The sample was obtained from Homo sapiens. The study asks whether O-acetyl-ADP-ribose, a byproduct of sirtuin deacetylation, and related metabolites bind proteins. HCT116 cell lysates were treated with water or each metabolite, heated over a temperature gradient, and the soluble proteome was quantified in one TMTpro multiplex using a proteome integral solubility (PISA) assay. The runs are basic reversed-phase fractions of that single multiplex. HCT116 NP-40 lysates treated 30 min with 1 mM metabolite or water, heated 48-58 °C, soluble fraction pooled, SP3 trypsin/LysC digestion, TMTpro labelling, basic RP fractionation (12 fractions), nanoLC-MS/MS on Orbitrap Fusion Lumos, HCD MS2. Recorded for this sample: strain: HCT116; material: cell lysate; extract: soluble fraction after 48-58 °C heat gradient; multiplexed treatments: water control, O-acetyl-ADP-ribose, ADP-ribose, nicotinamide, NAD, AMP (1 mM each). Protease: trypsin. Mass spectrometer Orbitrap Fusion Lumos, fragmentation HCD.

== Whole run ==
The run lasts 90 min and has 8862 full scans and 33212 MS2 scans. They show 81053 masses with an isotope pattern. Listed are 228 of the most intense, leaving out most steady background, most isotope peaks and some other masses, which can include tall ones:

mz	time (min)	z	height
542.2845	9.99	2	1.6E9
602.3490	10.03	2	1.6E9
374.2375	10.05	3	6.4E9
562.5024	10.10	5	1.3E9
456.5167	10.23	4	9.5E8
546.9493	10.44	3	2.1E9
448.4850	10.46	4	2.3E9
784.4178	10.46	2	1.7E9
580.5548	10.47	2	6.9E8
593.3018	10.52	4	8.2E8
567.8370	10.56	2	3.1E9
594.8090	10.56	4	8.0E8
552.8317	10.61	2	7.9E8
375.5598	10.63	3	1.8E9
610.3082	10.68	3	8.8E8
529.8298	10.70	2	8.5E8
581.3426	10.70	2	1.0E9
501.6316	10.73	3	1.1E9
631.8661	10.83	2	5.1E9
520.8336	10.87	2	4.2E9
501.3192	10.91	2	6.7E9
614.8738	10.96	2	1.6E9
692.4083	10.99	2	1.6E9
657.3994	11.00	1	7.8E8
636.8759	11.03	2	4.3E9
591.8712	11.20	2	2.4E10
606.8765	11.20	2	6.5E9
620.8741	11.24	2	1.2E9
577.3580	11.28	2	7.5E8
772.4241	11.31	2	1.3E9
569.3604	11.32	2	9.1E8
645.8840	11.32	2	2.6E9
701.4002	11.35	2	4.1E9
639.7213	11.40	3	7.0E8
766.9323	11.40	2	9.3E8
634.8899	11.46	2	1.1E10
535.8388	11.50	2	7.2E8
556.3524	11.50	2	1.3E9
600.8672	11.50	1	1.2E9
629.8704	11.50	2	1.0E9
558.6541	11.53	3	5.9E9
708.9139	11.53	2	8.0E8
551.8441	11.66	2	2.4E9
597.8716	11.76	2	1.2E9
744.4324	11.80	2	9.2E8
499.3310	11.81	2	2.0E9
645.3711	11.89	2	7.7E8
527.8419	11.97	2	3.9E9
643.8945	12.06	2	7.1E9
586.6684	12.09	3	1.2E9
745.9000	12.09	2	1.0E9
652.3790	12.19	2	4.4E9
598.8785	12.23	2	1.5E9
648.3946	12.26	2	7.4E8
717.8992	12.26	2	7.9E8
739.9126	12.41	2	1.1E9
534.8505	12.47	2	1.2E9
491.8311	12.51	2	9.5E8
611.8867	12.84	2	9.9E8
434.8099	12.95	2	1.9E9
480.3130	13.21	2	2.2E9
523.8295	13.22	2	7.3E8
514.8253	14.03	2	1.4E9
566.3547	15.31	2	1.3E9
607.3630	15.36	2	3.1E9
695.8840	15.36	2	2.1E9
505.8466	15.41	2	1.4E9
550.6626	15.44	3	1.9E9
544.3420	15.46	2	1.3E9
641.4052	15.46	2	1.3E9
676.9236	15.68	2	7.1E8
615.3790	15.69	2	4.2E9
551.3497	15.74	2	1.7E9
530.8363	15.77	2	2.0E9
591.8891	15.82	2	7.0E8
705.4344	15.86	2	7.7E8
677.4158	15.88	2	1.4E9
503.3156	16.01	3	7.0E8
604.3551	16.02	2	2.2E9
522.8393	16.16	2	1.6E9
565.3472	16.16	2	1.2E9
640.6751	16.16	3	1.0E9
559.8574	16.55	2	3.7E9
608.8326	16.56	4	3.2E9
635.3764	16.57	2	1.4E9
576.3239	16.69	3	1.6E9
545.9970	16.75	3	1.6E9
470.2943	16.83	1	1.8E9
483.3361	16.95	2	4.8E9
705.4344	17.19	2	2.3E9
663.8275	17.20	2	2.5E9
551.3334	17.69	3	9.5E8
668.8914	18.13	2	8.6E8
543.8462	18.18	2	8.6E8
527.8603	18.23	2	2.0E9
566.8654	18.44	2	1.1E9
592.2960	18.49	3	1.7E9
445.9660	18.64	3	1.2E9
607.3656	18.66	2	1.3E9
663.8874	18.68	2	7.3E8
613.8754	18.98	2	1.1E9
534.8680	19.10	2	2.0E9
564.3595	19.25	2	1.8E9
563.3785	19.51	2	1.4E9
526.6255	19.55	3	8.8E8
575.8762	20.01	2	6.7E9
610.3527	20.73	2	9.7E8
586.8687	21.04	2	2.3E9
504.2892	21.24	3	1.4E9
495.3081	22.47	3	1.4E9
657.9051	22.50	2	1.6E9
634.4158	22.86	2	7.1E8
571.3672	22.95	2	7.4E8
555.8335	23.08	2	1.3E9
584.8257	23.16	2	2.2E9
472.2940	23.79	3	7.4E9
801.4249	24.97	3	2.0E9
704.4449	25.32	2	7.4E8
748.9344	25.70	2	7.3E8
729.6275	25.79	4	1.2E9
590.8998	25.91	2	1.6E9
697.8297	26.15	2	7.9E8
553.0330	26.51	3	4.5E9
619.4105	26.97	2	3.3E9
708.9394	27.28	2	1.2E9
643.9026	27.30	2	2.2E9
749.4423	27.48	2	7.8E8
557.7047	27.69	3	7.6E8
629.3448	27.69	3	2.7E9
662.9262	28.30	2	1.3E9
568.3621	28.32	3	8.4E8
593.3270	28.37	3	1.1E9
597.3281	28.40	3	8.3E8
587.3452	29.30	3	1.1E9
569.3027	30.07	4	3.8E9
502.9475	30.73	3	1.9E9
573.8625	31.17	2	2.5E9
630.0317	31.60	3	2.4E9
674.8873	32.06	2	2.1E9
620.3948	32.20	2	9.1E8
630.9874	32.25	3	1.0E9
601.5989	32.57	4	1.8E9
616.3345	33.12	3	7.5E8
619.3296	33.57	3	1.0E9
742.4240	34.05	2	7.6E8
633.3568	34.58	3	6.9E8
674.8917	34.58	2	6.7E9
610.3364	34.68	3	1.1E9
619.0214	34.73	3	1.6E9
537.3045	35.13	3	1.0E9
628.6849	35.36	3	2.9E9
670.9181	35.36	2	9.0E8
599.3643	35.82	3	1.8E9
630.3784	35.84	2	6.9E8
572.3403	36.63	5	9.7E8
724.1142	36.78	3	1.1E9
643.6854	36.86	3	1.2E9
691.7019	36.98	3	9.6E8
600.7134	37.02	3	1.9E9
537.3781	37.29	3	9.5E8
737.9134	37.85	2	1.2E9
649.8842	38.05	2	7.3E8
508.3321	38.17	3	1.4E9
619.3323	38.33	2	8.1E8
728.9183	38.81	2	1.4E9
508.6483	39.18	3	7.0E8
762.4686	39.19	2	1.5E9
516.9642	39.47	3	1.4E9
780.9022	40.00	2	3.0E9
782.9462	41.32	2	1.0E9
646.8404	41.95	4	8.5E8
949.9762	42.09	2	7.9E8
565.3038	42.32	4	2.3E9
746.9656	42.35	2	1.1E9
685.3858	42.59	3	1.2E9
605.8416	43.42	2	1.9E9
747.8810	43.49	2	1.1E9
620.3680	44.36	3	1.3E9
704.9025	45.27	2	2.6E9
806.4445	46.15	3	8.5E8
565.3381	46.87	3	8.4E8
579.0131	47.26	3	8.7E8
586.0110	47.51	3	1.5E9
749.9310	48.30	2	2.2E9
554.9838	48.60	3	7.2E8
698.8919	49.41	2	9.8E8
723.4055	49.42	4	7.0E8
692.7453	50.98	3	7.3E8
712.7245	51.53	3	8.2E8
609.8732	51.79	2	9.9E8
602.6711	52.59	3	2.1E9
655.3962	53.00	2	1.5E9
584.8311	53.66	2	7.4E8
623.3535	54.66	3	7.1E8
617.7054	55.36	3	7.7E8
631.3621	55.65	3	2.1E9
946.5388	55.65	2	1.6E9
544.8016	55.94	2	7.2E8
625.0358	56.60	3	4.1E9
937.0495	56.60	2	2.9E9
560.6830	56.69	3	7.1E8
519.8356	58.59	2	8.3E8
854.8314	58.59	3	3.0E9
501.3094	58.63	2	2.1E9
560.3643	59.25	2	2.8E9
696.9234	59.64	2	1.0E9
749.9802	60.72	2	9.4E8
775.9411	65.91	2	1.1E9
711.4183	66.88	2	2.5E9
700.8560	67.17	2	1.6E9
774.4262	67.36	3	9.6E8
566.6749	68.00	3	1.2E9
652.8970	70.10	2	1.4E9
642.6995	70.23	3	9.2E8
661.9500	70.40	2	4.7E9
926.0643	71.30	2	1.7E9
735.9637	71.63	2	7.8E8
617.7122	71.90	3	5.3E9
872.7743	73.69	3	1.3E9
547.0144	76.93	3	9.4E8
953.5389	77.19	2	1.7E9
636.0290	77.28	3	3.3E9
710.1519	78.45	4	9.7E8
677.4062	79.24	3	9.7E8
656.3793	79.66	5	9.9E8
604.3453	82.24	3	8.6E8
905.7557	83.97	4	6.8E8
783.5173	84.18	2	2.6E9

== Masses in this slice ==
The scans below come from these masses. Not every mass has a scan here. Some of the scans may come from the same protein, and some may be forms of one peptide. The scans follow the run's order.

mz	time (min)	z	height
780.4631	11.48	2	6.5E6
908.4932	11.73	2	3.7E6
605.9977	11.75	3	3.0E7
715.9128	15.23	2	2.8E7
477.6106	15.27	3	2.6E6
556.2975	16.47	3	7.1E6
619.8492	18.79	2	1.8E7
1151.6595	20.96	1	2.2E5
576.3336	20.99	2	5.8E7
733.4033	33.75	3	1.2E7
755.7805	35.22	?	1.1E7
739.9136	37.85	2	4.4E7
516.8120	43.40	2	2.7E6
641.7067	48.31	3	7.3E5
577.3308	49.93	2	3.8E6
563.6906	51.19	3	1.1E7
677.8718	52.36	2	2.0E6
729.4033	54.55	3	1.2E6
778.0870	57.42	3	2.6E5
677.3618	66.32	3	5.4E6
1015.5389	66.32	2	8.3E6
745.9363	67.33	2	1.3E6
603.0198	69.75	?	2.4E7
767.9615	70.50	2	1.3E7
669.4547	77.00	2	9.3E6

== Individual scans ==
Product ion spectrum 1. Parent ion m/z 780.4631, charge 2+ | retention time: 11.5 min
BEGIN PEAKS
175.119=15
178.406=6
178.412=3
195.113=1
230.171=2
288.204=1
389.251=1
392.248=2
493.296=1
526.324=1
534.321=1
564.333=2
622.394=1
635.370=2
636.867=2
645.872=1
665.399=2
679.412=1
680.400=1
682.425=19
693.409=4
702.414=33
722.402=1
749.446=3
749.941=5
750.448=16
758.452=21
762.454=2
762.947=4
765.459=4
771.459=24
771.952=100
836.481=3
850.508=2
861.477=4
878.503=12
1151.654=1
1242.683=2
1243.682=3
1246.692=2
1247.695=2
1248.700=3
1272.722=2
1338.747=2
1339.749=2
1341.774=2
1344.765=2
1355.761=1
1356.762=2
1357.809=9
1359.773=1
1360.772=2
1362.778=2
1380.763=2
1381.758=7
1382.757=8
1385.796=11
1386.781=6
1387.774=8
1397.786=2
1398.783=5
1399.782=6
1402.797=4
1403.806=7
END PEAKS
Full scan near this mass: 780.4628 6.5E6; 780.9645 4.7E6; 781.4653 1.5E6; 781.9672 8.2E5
Assignment: (tmtpro)-STAASRPPVTLR
Probability: 99%
Not ruled out: none found
Protein: Poly(rC)-binding protein 1 (PCBP1, Q15365) (or a close relative)
Interpreted peaks: 175.119 [y1+], 288.204 [y2+], 389.251 [y3+], 682.425 [y6+], 534.321 [y10++], 392.248 [b1+], 493.296 [b2+], 564.333 [b3+], 635.370 [b4+], 722.402 [b5+], 878.503 [b6+], 1272.722 [b10+], 636.867 [b10++], 693.409 [b11++], 665.399 [y6-NH3+], 1151.654 [y11-NH3+], 861.477 [b6-NH3+], 850.508 [a6+], 771.459 [parent-H2O++], 771.952 [parent-NH3++], 195.113 [internal PP]

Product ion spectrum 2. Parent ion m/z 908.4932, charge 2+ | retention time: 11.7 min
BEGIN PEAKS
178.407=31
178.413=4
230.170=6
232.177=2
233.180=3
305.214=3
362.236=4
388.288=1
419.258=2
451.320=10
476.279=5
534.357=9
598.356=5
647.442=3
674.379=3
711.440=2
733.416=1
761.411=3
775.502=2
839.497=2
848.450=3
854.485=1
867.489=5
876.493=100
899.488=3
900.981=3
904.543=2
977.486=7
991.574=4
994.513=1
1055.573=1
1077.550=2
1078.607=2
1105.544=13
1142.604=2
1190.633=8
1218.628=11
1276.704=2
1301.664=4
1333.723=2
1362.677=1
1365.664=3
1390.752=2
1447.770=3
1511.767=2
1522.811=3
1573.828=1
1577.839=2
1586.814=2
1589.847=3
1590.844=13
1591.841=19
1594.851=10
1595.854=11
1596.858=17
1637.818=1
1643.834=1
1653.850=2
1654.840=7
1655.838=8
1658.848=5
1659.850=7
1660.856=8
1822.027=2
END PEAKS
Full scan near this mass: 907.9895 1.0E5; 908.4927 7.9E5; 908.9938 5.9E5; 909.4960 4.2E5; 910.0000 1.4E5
Assignment: (tmtpro)-GGGPTSSEQIM(ox)K(tmtpro)
Probability: 99%
Not ruled out: none found
Protein: Apoptosis regulator BAX (BAX, Q07812)
Interpreted peaks: 451.320 [y1+], 598.356 [y2+], 711.440 [y3+], 839.497 [y4+], 1055.573 [y6+], 1142.604 [y7+], 362.236 [b1+], 419.258 [b2+], 476.279 [b3+], 674.379 [b5+], 761.411 [b6+], 848.450 [b7+], 977.486 [b8+], 1105.544 [b9+], 1218.628 [b10+], 1365.664 [b11+], 534.357 [y2-CH4SO+], 647.442 [y3-CH4SO+], 775.502 [y4-CH4SO+], 904.543 [y5-CH4SO+], 991.574 [y6-CH4SO+], 1078.607 [y7-CH4SO+], 1276.704 [y9-CH4SO+], 1333.723 [y10-CH4SO+], 1390.752 [y11-CH4SO+], 1301.664 [b11-CH4SO+], 733.416 [a6+], 1077.550 [a9+], 1190.633 [a10+], 876.493 [parent-CH4SO++], 899.488 [parent-H2O++], 305.214 [whole tag]

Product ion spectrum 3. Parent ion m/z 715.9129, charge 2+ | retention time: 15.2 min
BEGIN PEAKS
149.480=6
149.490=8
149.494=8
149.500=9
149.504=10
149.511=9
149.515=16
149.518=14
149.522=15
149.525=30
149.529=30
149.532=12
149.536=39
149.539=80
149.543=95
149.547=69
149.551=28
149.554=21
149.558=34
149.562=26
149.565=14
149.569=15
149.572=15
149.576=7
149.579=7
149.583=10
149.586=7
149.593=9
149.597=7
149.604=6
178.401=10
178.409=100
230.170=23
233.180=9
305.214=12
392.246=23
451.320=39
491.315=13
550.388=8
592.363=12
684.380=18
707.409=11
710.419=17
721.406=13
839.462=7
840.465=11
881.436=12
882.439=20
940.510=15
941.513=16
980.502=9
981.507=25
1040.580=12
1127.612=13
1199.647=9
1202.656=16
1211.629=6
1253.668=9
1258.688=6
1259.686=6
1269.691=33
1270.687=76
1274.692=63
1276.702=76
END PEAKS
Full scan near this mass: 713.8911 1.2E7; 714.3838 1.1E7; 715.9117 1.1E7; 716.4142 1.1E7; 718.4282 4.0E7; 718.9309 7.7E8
Assignment: (tmtpro)-SVTEC(cam)VK(tmtpro)
Probability: 85%
Not ruled out: none found
Protein: Poly(rC)-binding protein 1 (PCBP1, Q15365)
Interpreted peaks: 451.320 [y1+], 550.388 [y2+], 710.419 [y3+], 839.462 [y4+], 940.510 [y5+], 392.246 [b1+], 491.315 [b2+], 592.363 [b3+], 721.406 [b4+], 881.436 [b5+], 980.502 [b6+], 305.214 [whole tag], 941.513 [y5+ 13C]

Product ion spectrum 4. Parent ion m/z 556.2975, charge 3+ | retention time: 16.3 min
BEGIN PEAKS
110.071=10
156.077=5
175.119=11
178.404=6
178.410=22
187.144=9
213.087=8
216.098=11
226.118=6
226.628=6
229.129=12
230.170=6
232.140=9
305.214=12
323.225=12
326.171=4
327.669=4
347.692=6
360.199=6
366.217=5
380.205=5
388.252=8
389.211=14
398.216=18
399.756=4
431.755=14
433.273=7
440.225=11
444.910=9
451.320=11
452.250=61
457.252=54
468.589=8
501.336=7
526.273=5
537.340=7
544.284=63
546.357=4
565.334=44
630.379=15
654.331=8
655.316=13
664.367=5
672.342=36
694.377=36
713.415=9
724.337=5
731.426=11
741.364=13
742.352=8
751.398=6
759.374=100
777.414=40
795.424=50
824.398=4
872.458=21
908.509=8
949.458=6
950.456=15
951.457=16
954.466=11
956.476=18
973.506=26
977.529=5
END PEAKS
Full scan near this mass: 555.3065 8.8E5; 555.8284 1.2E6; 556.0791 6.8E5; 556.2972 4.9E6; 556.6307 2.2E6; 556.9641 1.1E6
Assignment: (tmtpro)-M(ox)LETLSQSPQGR
Probability: 99%
Not ruled out: none found
Protein: Poly(rC)-binding protein 1 (PCBP1, Q15365)
Interpreted peaks: 175.119 [y1+], 232.140 [y2+], 360.199 [y3+], 457.252 [y4+], 229.129 [y4++], 544.284 [y5+], 672.342 [y6+], 759.374 [y7+], 872.458 [y8+], 973.506 [y9+], 452.250 [b1+], 565.334 [b2+], 694.377 [b3+], 795.424 [b4+], 908.509 [b5+], 440.225 [y4-NH3+], 526.273 [y5-H2O+], 654.331 [y6-H2O+], 655.316 [y6-NH3+], 327.669 [y6-H2O++], 741.364 [y7-H2O+], 742.352 [y7-NH3+], 956.476 [y9-NH3+], 501.336 [b2-CH4SO+], 630.379 [b3-CH4SO+], 731.426 [b4-CH4SO+], 777.414 [b4-H2O+], 977.529 [b6-H2O+], 537.340 [a2+], 216.098 [internal SQ], 226.118 [internal PQ], 305.214 [whole tag]

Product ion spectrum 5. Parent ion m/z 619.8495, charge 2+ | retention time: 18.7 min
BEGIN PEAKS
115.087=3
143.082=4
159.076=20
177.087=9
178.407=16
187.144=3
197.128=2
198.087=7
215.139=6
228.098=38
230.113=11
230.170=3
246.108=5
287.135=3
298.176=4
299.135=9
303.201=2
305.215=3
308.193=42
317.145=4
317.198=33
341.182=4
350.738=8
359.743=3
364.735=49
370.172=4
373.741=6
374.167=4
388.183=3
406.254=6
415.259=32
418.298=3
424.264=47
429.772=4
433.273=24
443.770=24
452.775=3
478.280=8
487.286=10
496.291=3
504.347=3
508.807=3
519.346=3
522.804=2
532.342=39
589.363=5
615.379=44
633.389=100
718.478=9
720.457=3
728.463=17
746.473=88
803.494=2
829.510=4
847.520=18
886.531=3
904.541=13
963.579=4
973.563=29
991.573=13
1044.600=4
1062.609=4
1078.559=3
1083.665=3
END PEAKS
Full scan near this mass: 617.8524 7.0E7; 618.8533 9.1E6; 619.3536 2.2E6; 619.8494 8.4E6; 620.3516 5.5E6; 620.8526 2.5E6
Assignment: (tmtpro)-QVTITGSAAS
Probability: 99%
Not ruled out: none found
Protein: Poly(rC)-binding protein 1 (PCBP1, Q15365) (or a close relative)
Interpreted peaks: 177.087 [y2+], 433.273 [b1+], 532.342 [b2+], 633.389 [b3+], 746.473 [b4+], 847.520 [b5+], 904.541 [b6+], 991.573 [b7+], 1062.609 [b8+], 159.076 [y2-H2O+], 230.113 [y3-H2O+], 317.145 [y4-H2O+], 374.167 [y5-H2O+], 615.379 [b3-H2O+], 728.463 [b4-H2O+], 829.510 [b5-H2O+], 886.531 [b6-H2O+], 973.563 [b7-H2O+], 1044.600 [b8-H2O+], 504.347 [a2+], 718.478 [a4+], 963.579 [a7+], 115.087 [internal AA-CO], 143.082 [internal AA], 187.144 [internal TI-CO], 197.128 [internal TI-H2O], 215.139 [internal TI], 228.098 [internal TGS-H2O], 246.108 [internal TGS], 287.135 [internal GSAA], 305.215 [whole tag]

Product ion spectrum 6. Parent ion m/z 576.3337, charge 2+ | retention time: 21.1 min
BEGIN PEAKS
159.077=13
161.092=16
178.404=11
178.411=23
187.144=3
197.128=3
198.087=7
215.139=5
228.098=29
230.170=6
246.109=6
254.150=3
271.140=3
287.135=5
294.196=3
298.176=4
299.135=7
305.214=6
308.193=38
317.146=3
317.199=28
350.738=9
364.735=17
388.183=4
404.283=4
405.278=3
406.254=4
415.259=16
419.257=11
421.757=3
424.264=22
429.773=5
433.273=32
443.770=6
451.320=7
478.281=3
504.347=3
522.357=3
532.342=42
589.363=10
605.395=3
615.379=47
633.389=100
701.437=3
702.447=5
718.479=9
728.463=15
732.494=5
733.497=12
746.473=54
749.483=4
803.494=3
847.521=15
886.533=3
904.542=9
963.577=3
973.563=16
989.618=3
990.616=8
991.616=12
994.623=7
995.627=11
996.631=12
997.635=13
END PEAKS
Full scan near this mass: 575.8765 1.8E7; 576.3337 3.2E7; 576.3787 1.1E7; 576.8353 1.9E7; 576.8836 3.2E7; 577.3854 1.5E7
Compared with scan 5, this peptide measures about 87.03 Da lighter. Shared peaks include that scan's b1+, b2+, b3+, b4+, b5+ and b6+.
Assignment: (tmtpro)-QVTITGSAA
Probability: 99%
Not ruled out: none found
Protein: Poly(rC)-binding protein 1 (PCBP1, Q15365) (or a close relative)
Interpreted peaks: 161.092 [y2+], 433.273 [b1+], 532.342 [b2+], 633.389 [b3+], 746.473 [b4+], 847.521 [b5+], 904.542 [b6+], 287.135 [y4-H2O+], 388.183 [y5-H2O+], 615.379 [b3-H2O+], 728.463 [b4-H2O+], 886.533 [b6-H2O+], 973.563 [b7-H2O+], 405.278 [a1+], 504.347 [a2+], 605.395 [a3+], 718.479 [a4+], 159.077 [internal TG], 187.144 [internal TI-CO], 197.128 [internal TI-H2O], 215.139 [internal TI], 228.098 [internal TGS-H2O], 246.109 [internal TGS], 317.146 [internal TGSA], 305.214 [whole tag]

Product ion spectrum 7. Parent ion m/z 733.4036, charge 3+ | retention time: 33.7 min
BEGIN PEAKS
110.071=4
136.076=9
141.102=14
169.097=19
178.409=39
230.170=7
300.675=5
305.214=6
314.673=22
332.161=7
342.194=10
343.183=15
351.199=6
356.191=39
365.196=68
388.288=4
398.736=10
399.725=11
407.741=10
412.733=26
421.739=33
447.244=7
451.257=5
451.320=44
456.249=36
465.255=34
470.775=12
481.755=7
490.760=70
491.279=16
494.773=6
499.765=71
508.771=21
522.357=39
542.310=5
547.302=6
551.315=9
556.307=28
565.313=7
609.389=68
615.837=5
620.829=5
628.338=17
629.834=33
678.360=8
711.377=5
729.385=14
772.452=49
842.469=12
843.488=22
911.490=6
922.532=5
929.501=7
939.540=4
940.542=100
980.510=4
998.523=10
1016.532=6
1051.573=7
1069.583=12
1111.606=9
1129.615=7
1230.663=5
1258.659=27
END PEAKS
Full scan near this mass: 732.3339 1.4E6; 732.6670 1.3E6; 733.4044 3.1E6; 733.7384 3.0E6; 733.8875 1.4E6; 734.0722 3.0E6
Assignment: (tmtpro)-ADHTLSSLEPAYSAK(tmtpro)
Probability: 99%
Not ruled out: none found
Protein: BRO1 domain-containing protein BROX (BROX, Q5VW32)
Interpreted peaks: 451.320 [y1+], 522.357 [y2+], 609.389 [y3+], 772.452 [y4+], 843.488 [y5+], 940.542 [y6+], 470.775 [y6++], 1069.583 [y7+], 491.279 [b2+], 628.338 [b3+], 314.673 [b3++], 729.385 [b4+], 365.196 [b4++], 842.469 [b5+], 421.739 [b5++], 929.501 [b6+], 465.255 [b6++], 1016.532 [b7+], 508.771 [b7++], 1129.615 [b8+], 565.313 [b8++], 1258.659 [b9+], 629.834 [b9++], 678.360 [b10++], 922.532 [y6-H2O+], 1051.573 [y7-H2O+], 711.377 [b4-H2O+], 356.191 [b4-H2O++], 412.733 [b5-H2O++], 911.490 [b6-H2O+], 456.249 [b6-H2O++], 998.523 [b7-H2O+], 499.765 [b7-H2O++], 1111.606 [b8-H2O+], 556.307 [b8-H2O++], 620.829 [b9-H2O++], 1230.663 [a9+], 141.102 [internal PA-CO], 169.097 [internal PA], 332.161 [internal PAY], 110.071 [immonium H], 136.076 [immonium Y], 305.214 [whole tag]

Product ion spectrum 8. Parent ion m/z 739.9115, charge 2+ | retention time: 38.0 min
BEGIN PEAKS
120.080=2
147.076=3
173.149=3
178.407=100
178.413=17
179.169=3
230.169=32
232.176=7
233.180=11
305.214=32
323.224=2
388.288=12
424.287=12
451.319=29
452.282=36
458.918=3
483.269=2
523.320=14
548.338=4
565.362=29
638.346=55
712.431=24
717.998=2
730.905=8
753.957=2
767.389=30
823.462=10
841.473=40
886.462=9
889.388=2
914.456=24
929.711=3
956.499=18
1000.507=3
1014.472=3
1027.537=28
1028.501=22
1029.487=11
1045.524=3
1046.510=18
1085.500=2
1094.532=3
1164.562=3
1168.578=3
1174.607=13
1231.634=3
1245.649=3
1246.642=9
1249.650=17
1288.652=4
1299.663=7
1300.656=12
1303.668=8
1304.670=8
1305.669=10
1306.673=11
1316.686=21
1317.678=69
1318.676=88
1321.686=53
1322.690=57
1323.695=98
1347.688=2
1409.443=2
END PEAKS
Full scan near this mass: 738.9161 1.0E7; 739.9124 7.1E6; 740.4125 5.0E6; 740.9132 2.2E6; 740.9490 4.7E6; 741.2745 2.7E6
Assignment: (tmtpro)-FADEFNK(tmtpro)
Probability: 99%
Not ruled out: none found
Protein: Serine hydrolase BPHL (BPHL, Q86WA6)
Interpreted peaks: 451.319 [y1+], 565.362 [y2+], 712.431 [y3+], 841.473 [y4+], 956.499 [y5+], 1027.537 [y6+], 452.282 [b1+], 523.320 [b2+], 638.346 [b3+], 767.389 [b4+], 914.456 [b5+], 1028.501 [b6+], 548.338 [y2-NH3+], 823.462 [y4-H2O+], 424.287 [a1+], 886.462 [a5+], 1000.507 [a6+], 730.905 [parent-H2O++], 120.080 [immonium F], 305.214 [whole tag]

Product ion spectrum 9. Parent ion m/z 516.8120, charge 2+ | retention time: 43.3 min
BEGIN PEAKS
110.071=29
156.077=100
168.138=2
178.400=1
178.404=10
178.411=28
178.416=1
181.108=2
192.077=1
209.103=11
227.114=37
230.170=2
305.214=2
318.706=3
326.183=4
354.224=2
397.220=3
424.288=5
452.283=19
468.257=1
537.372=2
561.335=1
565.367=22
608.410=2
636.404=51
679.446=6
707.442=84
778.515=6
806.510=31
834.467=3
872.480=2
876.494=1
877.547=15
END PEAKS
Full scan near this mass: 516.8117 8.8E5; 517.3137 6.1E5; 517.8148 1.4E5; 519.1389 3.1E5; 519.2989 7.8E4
Assignment: (tmtpro)-FLAAVAH
Probability: 99%
Not ruled out: none found
Protein: Helicase MOV-10 (MOV10, Q9HCE1)
Interpreted peaks: 156.077 [y1+], 227.114 [y2+], 326.183 [y3+], 397.220 [y4+], 468.257 [y5+], 452.283 [b1+], 565.367 [b2+], 636.404 [b3+], 707.442 [b4+], 806.510 [b5+], 877.547 [b6+], 209.103 [y2-H2O+], 424.288 [a1+], 537.372 [a2+], 608.410 [a3+], 679.446 [a4+], 778.515 [a5+], 110.071 [immonium H], 305.214 [whole tag]

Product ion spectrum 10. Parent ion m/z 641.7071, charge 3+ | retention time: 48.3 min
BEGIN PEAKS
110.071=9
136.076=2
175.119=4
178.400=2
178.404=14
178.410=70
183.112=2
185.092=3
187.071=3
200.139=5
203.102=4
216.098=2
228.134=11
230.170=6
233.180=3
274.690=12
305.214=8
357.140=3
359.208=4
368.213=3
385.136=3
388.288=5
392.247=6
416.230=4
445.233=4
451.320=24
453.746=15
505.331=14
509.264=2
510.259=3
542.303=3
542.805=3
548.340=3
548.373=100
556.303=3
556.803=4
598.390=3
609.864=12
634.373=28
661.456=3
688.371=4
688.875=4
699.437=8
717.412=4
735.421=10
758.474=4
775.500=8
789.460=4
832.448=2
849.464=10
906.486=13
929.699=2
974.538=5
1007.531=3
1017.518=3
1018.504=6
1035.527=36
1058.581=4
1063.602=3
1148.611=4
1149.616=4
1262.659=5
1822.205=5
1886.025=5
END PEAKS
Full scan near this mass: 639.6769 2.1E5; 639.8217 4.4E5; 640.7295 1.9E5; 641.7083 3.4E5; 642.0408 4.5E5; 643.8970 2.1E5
Assignment: (tmtpro)-SLETNGEINLPK(tmtpro)
Probability: 99%
Not ruled out: none found
Protein: E3 ubiquitin-protein ligase RNF213 (RNF213, Q63HN8)
Interpreted peaks: 451.320 [y1+], 548.373 [y2+], 274.690 [y2++], 661.456 [y3+], 775.500 [y4+], 392.247 [b1+], 505.331 [b2+], 634.373 [b3+], 735.421 [b4+], 849.464 [b5+], 906.486 [b6+], 1035.527 [b7+], 1148.611 [b8+], 1262.659 [b9+], 758.474 [y4-NH3+], 717.412 [b4-H2O+], 1017.518 [b7-H2O+], 1018.504 [b7-NH3+], 1007.531 [a7+], 187.071 [internal GE], 200.139 [internal IN-CO], 216.098 [internal TN], 228.134 [internal IN], 305.214 [whole tag], 1149.616 [b8+ 13C]

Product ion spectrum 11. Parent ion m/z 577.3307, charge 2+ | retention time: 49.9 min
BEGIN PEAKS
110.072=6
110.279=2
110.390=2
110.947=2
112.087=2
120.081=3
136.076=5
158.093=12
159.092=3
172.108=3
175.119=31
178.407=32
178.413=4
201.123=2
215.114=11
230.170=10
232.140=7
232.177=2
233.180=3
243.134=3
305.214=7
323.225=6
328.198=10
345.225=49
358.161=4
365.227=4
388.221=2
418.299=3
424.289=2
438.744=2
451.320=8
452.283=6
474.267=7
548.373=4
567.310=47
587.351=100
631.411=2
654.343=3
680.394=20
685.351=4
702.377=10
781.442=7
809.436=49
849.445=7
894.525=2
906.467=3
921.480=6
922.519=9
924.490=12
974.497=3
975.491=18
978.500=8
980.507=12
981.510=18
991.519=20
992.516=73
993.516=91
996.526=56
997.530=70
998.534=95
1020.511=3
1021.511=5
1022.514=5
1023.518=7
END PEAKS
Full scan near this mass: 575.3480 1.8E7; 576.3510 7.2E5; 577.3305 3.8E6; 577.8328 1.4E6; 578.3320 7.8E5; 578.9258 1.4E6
Assignment: (tmtpro)-FDIEIGR
Probability: 85%
Not ruled out: (tmtpro)-FDIELGR (prob. 10%)
Protein: Serine/threonine-protein kinase WNK1 (WNK1, Q9H4A3) (or a close relative)
Interpreted peaks for the first candidate: 175.119 [y1+], 232.140 [y2+], 345.225 [y3+], 474.267 [y4+], 587.351 [y5+], 702.377 [y6+], 452.283 [b1+], 567.310 [b2+], 680.394 [b3+], 809.436 [b4+], 922.519 [b5+], 158.093 [y1-NH3+], 215.114 [y2-NH3+], 328.198 [y3-NH3+], 685.351 [y6-NH3+], 424.289 [a1+], 781.442 [a4+], 894.525 [a5+], 358.161 [internal DIE], 112.087 [immonium R-NH3], 120.081 [immonium F], 305.214 [whole tag]

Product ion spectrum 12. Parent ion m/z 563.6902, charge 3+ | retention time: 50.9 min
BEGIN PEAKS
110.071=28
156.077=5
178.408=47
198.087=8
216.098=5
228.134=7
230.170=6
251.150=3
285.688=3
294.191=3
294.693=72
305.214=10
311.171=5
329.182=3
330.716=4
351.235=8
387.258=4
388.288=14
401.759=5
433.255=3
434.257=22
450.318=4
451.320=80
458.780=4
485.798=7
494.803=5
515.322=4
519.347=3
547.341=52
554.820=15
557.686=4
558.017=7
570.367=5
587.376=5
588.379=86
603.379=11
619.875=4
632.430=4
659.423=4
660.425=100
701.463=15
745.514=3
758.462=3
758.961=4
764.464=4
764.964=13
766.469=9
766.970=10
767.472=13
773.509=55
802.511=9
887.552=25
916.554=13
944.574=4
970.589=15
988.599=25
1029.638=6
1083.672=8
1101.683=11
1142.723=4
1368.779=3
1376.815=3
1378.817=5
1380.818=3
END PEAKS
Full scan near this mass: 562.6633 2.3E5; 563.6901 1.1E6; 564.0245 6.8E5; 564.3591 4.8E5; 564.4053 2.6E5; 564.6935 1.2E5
Assignment: (tmtpro)-EILINTLHK(tmtpro)
Probability: 99%
Not ruled out: none found
Protein: von Willebrand factor A domain-containing protein 8 (VWA8, A3KMH1)
Interpreted peaks: 451.320 [y1+], 588.379 [y2+], 294.693 [y2++], 701.463 [y3+], 351.235 [y3++], 802.511 [y4+], 401.759 [y4++], 916.554 [y5+], 458.780 [y5++], 1029.638 [y6+], 515.322 [y6++], 1142.723 [y7+], 434.257 [b1+], 547.341 [b2+], 660.425 [b3+], 773.509 [b4+], 887.552 [b5+], 988.599 [b6+], 1101.683 [b7+], 619.875 [b8++], 570.367 [y2-H2O+], 970.589 [b6-H2O+], 1083.672 [b7-H2O+], 519.347 [a2+], 632.430 [a3+], 745.514 [a4+], 557.686 [parent-H2O+++], 558.017 [parent-NH3+++], 198.087 [internal NT-H2O], 216.098 [internal NT], 228.134 [internal IN], 251.150 [internal LH], 311.171 [internal INT-H2O], 329.182 [internal INT], 110.071 [immonium H], 305.214 [whole tag]

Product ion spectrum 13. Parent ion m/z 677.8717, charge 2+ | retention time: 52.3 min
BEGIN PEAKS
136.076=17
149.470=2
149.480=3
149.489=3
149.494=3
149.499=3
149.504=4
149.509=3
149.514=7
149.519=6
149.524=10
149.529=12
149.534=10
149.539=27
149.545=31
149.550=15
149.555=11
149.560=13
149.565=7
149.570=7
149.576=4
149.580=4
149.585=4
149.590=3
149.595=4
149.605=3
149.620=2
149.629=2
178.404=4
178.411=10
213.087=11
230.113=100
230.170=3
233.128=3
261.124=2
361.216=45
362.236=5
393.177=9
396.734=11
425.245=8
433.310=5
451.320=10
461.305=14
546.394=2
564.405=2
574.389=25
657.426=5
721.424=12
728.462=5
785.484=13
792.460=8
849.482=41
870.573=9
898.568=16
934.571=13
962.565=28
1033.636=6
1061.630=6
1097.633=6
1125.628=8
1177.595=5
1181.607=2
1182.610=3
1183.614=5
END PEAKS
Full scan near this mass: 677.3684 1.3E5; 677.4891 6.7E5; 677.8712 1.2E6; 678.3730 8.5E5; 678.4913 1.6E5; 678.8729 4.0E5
Assignment: (tmtpro)-GVLM(ox)AGLYPN
Probability: 99%
Not ruled out: none found
Protein: ATP-dependent RNA helicase DHX30 (DHX30, Q7L2E3)
Interpreted peaks: 230.113 [y2+], 393.177 [y3+], 362.236 [b1+], 461.305 [b2+], 574.389 [b3+], 721.424 [b4+], 792.460 [b5+], 849.482 [b6+], 962.565 [b7+], 1125.628 [b8+], 213.087 [y2-NH3+], 657.426 [b4-CH4SO+], 728.462 [b5-CH4SO+], 785.484 [b6-CH4SO+], 898.568 [b7-CH4SO+], 1061.630 [b8-CH4SO+], 433.310 [a2+], 546.394 [a3+], 934.571 [a7+], 1097.633 [a8+], 233.128 [internal YP-CO], 261.124 [internal YP], 136.076 [immonium Y]

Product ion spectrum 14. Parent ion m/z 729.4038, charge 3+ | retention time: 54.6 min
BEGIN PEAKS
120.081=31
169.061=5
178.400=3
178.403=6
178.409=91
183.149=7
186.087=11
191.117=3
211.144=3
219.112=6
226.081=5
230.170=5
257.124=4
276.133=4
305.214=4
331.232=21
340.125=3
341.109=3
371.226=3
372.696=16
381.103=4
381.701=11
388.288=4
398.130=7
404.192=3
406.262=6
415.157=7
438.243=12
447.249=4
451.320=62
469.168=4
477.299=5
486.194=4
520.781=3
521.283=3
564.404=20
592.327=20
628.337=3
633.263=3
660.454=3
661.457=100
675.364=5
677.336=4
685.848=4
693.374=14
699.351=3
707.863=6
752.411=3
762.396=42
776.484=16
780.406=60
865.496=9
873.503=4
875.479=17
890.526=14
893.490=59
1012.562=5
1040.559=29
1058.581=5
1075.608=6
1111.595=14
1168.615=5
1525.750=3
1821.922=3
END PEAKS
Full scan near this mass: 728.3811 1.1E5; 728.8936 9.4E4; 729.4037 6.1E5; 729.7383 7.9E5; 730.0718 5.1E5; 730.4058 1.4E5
Assignment: none found

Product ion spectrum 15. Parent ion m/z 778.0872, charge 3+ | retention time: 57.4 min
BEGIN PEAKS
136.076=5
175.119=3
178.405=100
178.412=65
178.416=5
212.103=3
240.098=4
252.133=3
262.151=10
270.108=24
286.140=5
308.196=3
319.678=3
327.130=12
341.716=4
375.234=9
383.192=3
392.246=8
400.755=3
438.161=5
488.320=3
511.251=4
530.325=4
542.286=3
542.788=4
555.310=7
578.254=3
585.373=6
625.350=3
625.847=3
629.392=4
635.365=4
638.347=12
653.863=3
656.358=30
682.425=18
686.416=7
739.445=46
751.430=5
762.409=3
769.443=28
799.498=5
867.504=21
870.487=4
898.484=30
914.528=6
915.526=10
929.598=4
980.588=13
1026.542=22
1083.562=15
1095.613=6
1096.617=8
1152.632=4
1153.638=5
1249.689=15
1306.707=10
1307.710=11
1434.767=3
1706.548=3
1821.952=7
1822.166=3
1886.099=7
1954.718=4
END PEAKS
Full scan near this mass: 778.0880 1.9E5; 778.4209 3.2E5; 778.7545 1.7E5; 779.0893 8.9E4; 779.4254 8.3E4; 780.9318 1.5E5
Assignment: (tmtpro)-SYTLEQGPGDLQGPPIISR
Probability: 99%
Not ruled out: none found
Protein: Disintegrin and metalloproteinase domain-containing protein 15 (ADAM15, Q13444)
Interpreted peaks: 175.119 [y1+], 262.151 [y2+], 375.234 [y3+], 488.320 [y4+], 585.373 [y5+], 682.425 [y6+], 341.716 [y6++], 739.445 [y7+], 867.504 [y8+], 980.588 [y9+], 1095.613 [y10+], 1152.632 [y11+], 1249.689 [y12+], 625.350 [y12++], 1306.707 [y13+], 653.863 [y13++], 1434.767 [y14+], 392.246 [b1+], 555.310 [b2+], 656.358 [b3+], 769.443 [b4+], 898.484 [b5+], 1026.542 [b6+], 1083.562 [b7+], 638.347 [b3-H2O+], 751.430 [b4-H2O+], 870.487 [a5+], 212.103 [internal GPG], 252.133 [internal GPP], 270.108 [internal PGD], 286.140 [internal GDL], 308.196 [internal PPI], 327.130 [internal GPGD], 383.192 [internal PGDL], 511.251 [internal PGDLQ], 136.076 [immonium Y], 625.847 [y12++ 13C], 1153.638 [y11+ 13C], 1307.710 [y13+ 13C]

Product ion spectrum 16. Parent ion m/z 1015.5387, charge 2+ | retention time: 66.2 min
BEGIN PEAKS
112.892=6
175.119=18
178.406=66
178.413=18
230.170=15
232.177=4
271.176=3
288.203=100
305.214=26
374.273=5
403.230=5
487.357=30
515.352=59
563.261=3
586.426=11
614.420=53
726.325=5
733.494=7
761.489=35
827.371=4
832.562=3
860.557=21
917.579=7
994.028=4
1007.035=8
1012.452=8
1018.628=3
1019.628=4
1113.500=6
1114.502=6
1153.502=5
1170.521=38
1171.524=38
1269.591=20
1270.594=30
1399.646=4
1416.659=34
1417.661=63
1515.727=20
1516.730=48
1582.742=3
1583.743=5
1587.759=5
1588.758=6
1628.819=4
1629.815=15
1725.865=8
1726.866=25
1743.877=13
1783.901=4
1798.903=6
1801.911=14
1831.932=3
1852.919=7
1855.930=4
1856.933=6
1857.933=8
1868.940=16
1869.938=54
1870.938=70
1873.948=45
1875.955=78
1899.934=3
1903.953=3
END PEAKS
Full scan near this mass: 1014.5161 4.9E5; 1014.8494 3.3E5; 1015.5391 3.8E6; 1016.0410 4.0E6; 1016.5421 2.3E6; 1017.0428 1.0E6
Assignment: (tmtpro)-PIVFVGTGQTYC(cam)DLR
Probability: 99%
Not ruled out: none found
Protein: Signal recognition particle receptor subunit alpha (SRPRA, P08240)
Interpreted peaks: 175.119 [y1+], 288.203 [y2+], 403.230 [y3+], 563.261 [y4+], 726.325 [y5+], 827.371 [y6+], 1012.452 [y8+], 1113.500 [y9+], 1170.521 [y10+], 1269.591 [y11+], 1416.659 [y12+], 1515.727 [y13+], 1628.819 [y14+], 515.352 [b2+], 614.420 [b3+], 761.489 [b4+], 860.557 [b5+], 917.579 [b6+], 1018.628 [b7+], 271.176 [y2-NH3+], 1153.502 [y10-NH3+], 374.273 [a1+], 487.357 [a2+], 586.426 [a3+], 733.494 [a4+], 832.562 [a5+], 1007.035 [parent-NH3++], 305.214 [whole tag], 1019.628 [b7+ 13C], 1114.502 [y9+ 13C], 1171.524 [y10+ 13C], 1270.594 [y11+ 13C]

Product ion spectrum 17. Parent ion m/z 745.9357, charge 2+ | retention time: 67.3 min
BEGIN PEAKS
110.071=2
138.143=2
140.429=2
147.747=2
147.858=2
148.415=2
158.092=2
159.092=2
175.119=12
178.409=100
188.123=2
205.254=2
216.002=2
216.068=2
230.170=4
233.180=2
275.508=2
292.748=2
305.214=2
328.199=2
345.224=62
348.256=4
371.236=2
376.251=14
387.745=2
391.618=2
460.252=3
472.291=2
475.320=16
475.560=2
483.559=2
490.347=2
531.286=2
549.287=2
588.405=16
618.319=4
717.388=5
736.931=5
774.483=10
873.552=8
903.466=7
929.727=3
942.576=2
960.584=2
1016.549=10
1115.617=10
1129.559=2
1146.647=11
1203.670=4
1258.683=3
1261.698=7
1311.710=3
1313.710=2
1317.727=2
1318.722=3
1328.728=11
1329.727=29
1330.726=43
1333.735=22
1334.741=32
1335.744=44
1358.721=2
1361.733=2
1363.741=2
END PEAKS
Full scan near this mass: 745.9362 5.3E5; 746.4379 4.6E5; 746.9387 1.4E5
Assignment: (tmtpro)-AVLWVSADGLR
Probability: 99%
Not ruled out: none found
Protein: Protein numb homolog (NUMB, P49757)
Interpreted peaks: 175.119 [y1+], 345.224 [y3+], 460.252 [y4+], 531.286 [y5+], 618.319 [y6+], 717.388 [y7+], 903.466 [y8+], 1016.549 [y9+], 1115.617 [y10+], 376.251 [b1+], 475.320 [b2+], 588.405 [b3+], 774.483 [b4+], 873.552 [b5+], 960.584 [b6+], 1146.647 [b8+], 1203.670 [b9+], 158.092 [y1-NH3+], 328.199 [y3-NH3+], 942.576 [b6-H2O+], 348.256 [a1+], 736.931 [parent-H2O++], 159.092 [immonium W], 305.214 [whole tag]

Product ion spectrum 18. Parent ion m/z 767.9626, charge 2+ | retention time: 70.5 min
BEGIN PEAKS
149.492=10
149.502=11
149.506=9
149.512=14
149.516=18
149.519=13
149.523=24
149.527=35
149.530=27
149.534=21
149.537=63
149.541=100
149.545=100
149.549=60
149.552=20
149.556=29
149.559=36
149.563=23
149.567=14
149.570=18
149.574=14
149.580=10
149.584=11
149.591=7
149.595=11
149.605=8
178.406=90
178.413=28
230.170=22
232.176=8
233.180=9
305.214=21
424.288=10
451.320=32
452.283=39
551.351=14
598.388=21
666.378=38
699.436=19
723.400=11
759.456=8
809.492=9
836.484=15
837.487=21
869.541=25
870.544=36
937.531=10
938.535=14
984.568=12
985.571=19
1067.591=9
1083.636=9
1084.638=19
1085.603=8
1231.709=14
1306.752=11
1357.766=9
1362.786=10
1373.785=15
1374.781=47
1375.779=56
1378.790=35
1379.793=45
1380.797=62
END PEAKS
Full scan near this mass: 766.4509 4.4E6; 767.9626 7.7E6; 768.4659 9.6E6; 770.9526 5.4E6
Assignment: (tmtpro)-FVDGLTFK(tmtpro)
Probability: 99%
Not ruled out: none found
Protein: Helicase MOV-10 (MOV10, Q9HCE1)
Interpreted peaks: 451.320 [y1+], 598.388 [y2+], 699.436 [y3+], 869.541 [y5+], 984.568 [y6+], 1083.636 [y7+], 452.283 [b1+], 551.351 [b2+], 666.378 [b3+], 723.400 [b4+], 836.484 [b5+], 937.531 [b6+], 424.288 [a1+], 305.214 [whole tag]

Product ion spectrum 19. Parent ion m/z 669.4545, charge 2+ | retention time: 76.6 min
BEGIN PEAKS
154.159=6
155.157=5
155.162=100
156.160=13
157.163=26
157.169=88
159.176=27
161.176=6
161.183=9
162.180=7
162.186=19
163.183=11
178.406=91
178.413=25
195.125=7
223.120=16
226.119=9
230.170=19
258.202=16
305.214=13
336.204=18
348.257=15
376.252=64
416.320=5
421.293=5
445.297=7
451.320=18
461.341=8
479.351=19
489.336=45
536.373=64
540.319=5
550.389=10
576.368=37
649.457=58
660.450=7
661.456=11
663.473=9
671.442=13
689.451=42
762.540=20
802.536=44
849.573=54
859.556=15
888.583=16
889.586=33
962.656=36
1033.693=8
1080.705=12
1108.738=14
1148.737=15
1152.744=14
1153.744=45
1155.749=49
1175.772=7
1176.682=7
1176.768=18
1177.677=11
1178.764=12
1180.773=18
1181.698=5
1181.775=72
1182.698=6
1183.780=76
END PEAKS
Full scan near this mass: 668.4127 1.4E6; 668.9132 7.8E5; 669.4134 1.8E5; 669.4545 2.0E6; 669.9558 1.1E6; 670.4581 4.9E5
Assignment: (tmtpro)-AISVLVK(tmtpro)
Probability: 98%
Not ruled out: none found
Protein: Vasoactive intestinal polypeptide receptor 2 (VIPR2, P41587)
Interpreted peaks: 451.320 [y1+], 550.389 [y2+], 663.473 [y3+], 762.540 [y4+], 849.573 [y5+], 962.656 [y6+], 376.252 [b1+], 489.336 [b2+], 576.368 [b3+], 348.257 [a1+], 461.341 [a2+], 660.450 [parent-H2O++], 305.214 [whole tag]

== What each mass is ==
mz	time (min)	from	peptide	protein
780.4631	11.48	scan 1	(tmtpro)-STAASRPPVTLR	PCBP1 (or a close relative)
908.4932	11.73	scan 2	(tmtpro)-GGGPTSSEQIM(ox)K(tmtpro)	BAX
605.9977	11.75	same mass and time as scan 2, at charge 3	(tmtpro)-GGGPTSSEQIM(ox)K(tmtpro)	BAX
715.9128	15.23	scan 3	(tmtpro)-SVTEC(cam)VK(tmtpro)	PCBP1
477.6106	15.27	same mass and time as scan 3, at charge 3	(tmtpro)-SVTEC(cam)VK(tmtpro)	PCBP1
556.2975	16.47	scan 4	(tmtpro)-M(ox)LETLSQSPQGR	PCBP1
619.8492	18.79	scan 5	(tmtpro)-QVTITGSAAS	PCBP1 (or a close relative)
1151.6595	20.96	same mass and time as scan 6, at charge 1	(tmtpro)-QVTITGSAA	PCBP1 (or a close relative)
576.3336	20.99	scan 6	(tmtpro)-QVTITGSAA	PCBP1 (or a close relative)
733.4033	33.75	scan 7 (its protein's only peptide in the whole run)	(tmtpro)-ADHTLSSLEPAYSAK(tmtpro)	BROX (rests on one peptide)
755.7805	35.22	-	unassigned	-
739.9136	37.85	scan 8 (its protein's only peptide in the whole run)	(tmtpro)-FADEFNK(tmtpro)	BPHL (rests on one peptide)
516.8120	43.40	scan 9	(tmtpro)-FLAAVAH	MOV10
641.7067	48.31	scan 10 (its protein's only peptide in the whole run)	(tmtpro)-SLETNGEINLPK(tmtpro)	RNF213 (rests on one peptide)
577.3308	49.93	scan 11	(tmtpro)-FDIEIGR	WNK1 (or a close relative)
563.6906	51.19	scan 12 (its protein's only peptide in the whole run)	(tmtpro)-EILINTLHK(tmtpro)	VWA8 (rests on one peptide)
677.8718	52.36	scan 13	(tmtpro)-GVLM(ox)AGLYPN	DHX30
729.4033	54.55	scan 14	unassigned	-
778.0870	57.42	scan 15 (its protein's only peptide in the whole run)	(tmtpro)-SYTLEQGPGDLQGPPIISR	ADAM15 (rests on one peptide)
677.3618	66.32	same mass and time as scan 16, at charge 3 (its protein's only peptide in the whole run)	(tmtpro)-PIVFVGTGQTYC(cam)DLR	SRPRA (rests on one peptide)
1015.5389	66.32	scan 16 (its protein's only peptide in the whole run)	(tmtpro)-PIVFVGTGQTYC(cam)DLR	SRPRA (rests on one peptide)
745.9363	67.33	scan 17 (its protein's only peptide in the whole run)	(tmtpro)-AVLWVSADGLR	NUMB (rests on one peptide)
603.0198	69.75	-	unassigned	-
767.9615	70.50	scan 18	(tmtpro)-FVDGLTFK(tmtpro)	MOV10
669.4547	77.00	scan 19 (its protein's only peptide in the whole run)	(tmtpro)-AISVLVK(tmtpro)	VIPR2 (rests on one peptide)

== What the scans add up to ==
- Scans 1, 3, 4, 5 and 6: 5 peptides of Poly(rC)-binding protein 1 (PCBP1, Q15365). These scans cover residues 90-101, 154-160, 166-177 and 326-335 of its 356 residues. 3 of the peptides could also come from a close relative.
- Scans 9 and 18: 2 peptides of Helicase MOV-10 (MOV10, Q9HCE1). These scans cover residues 237-243 and 437-444 of its 1003 residues.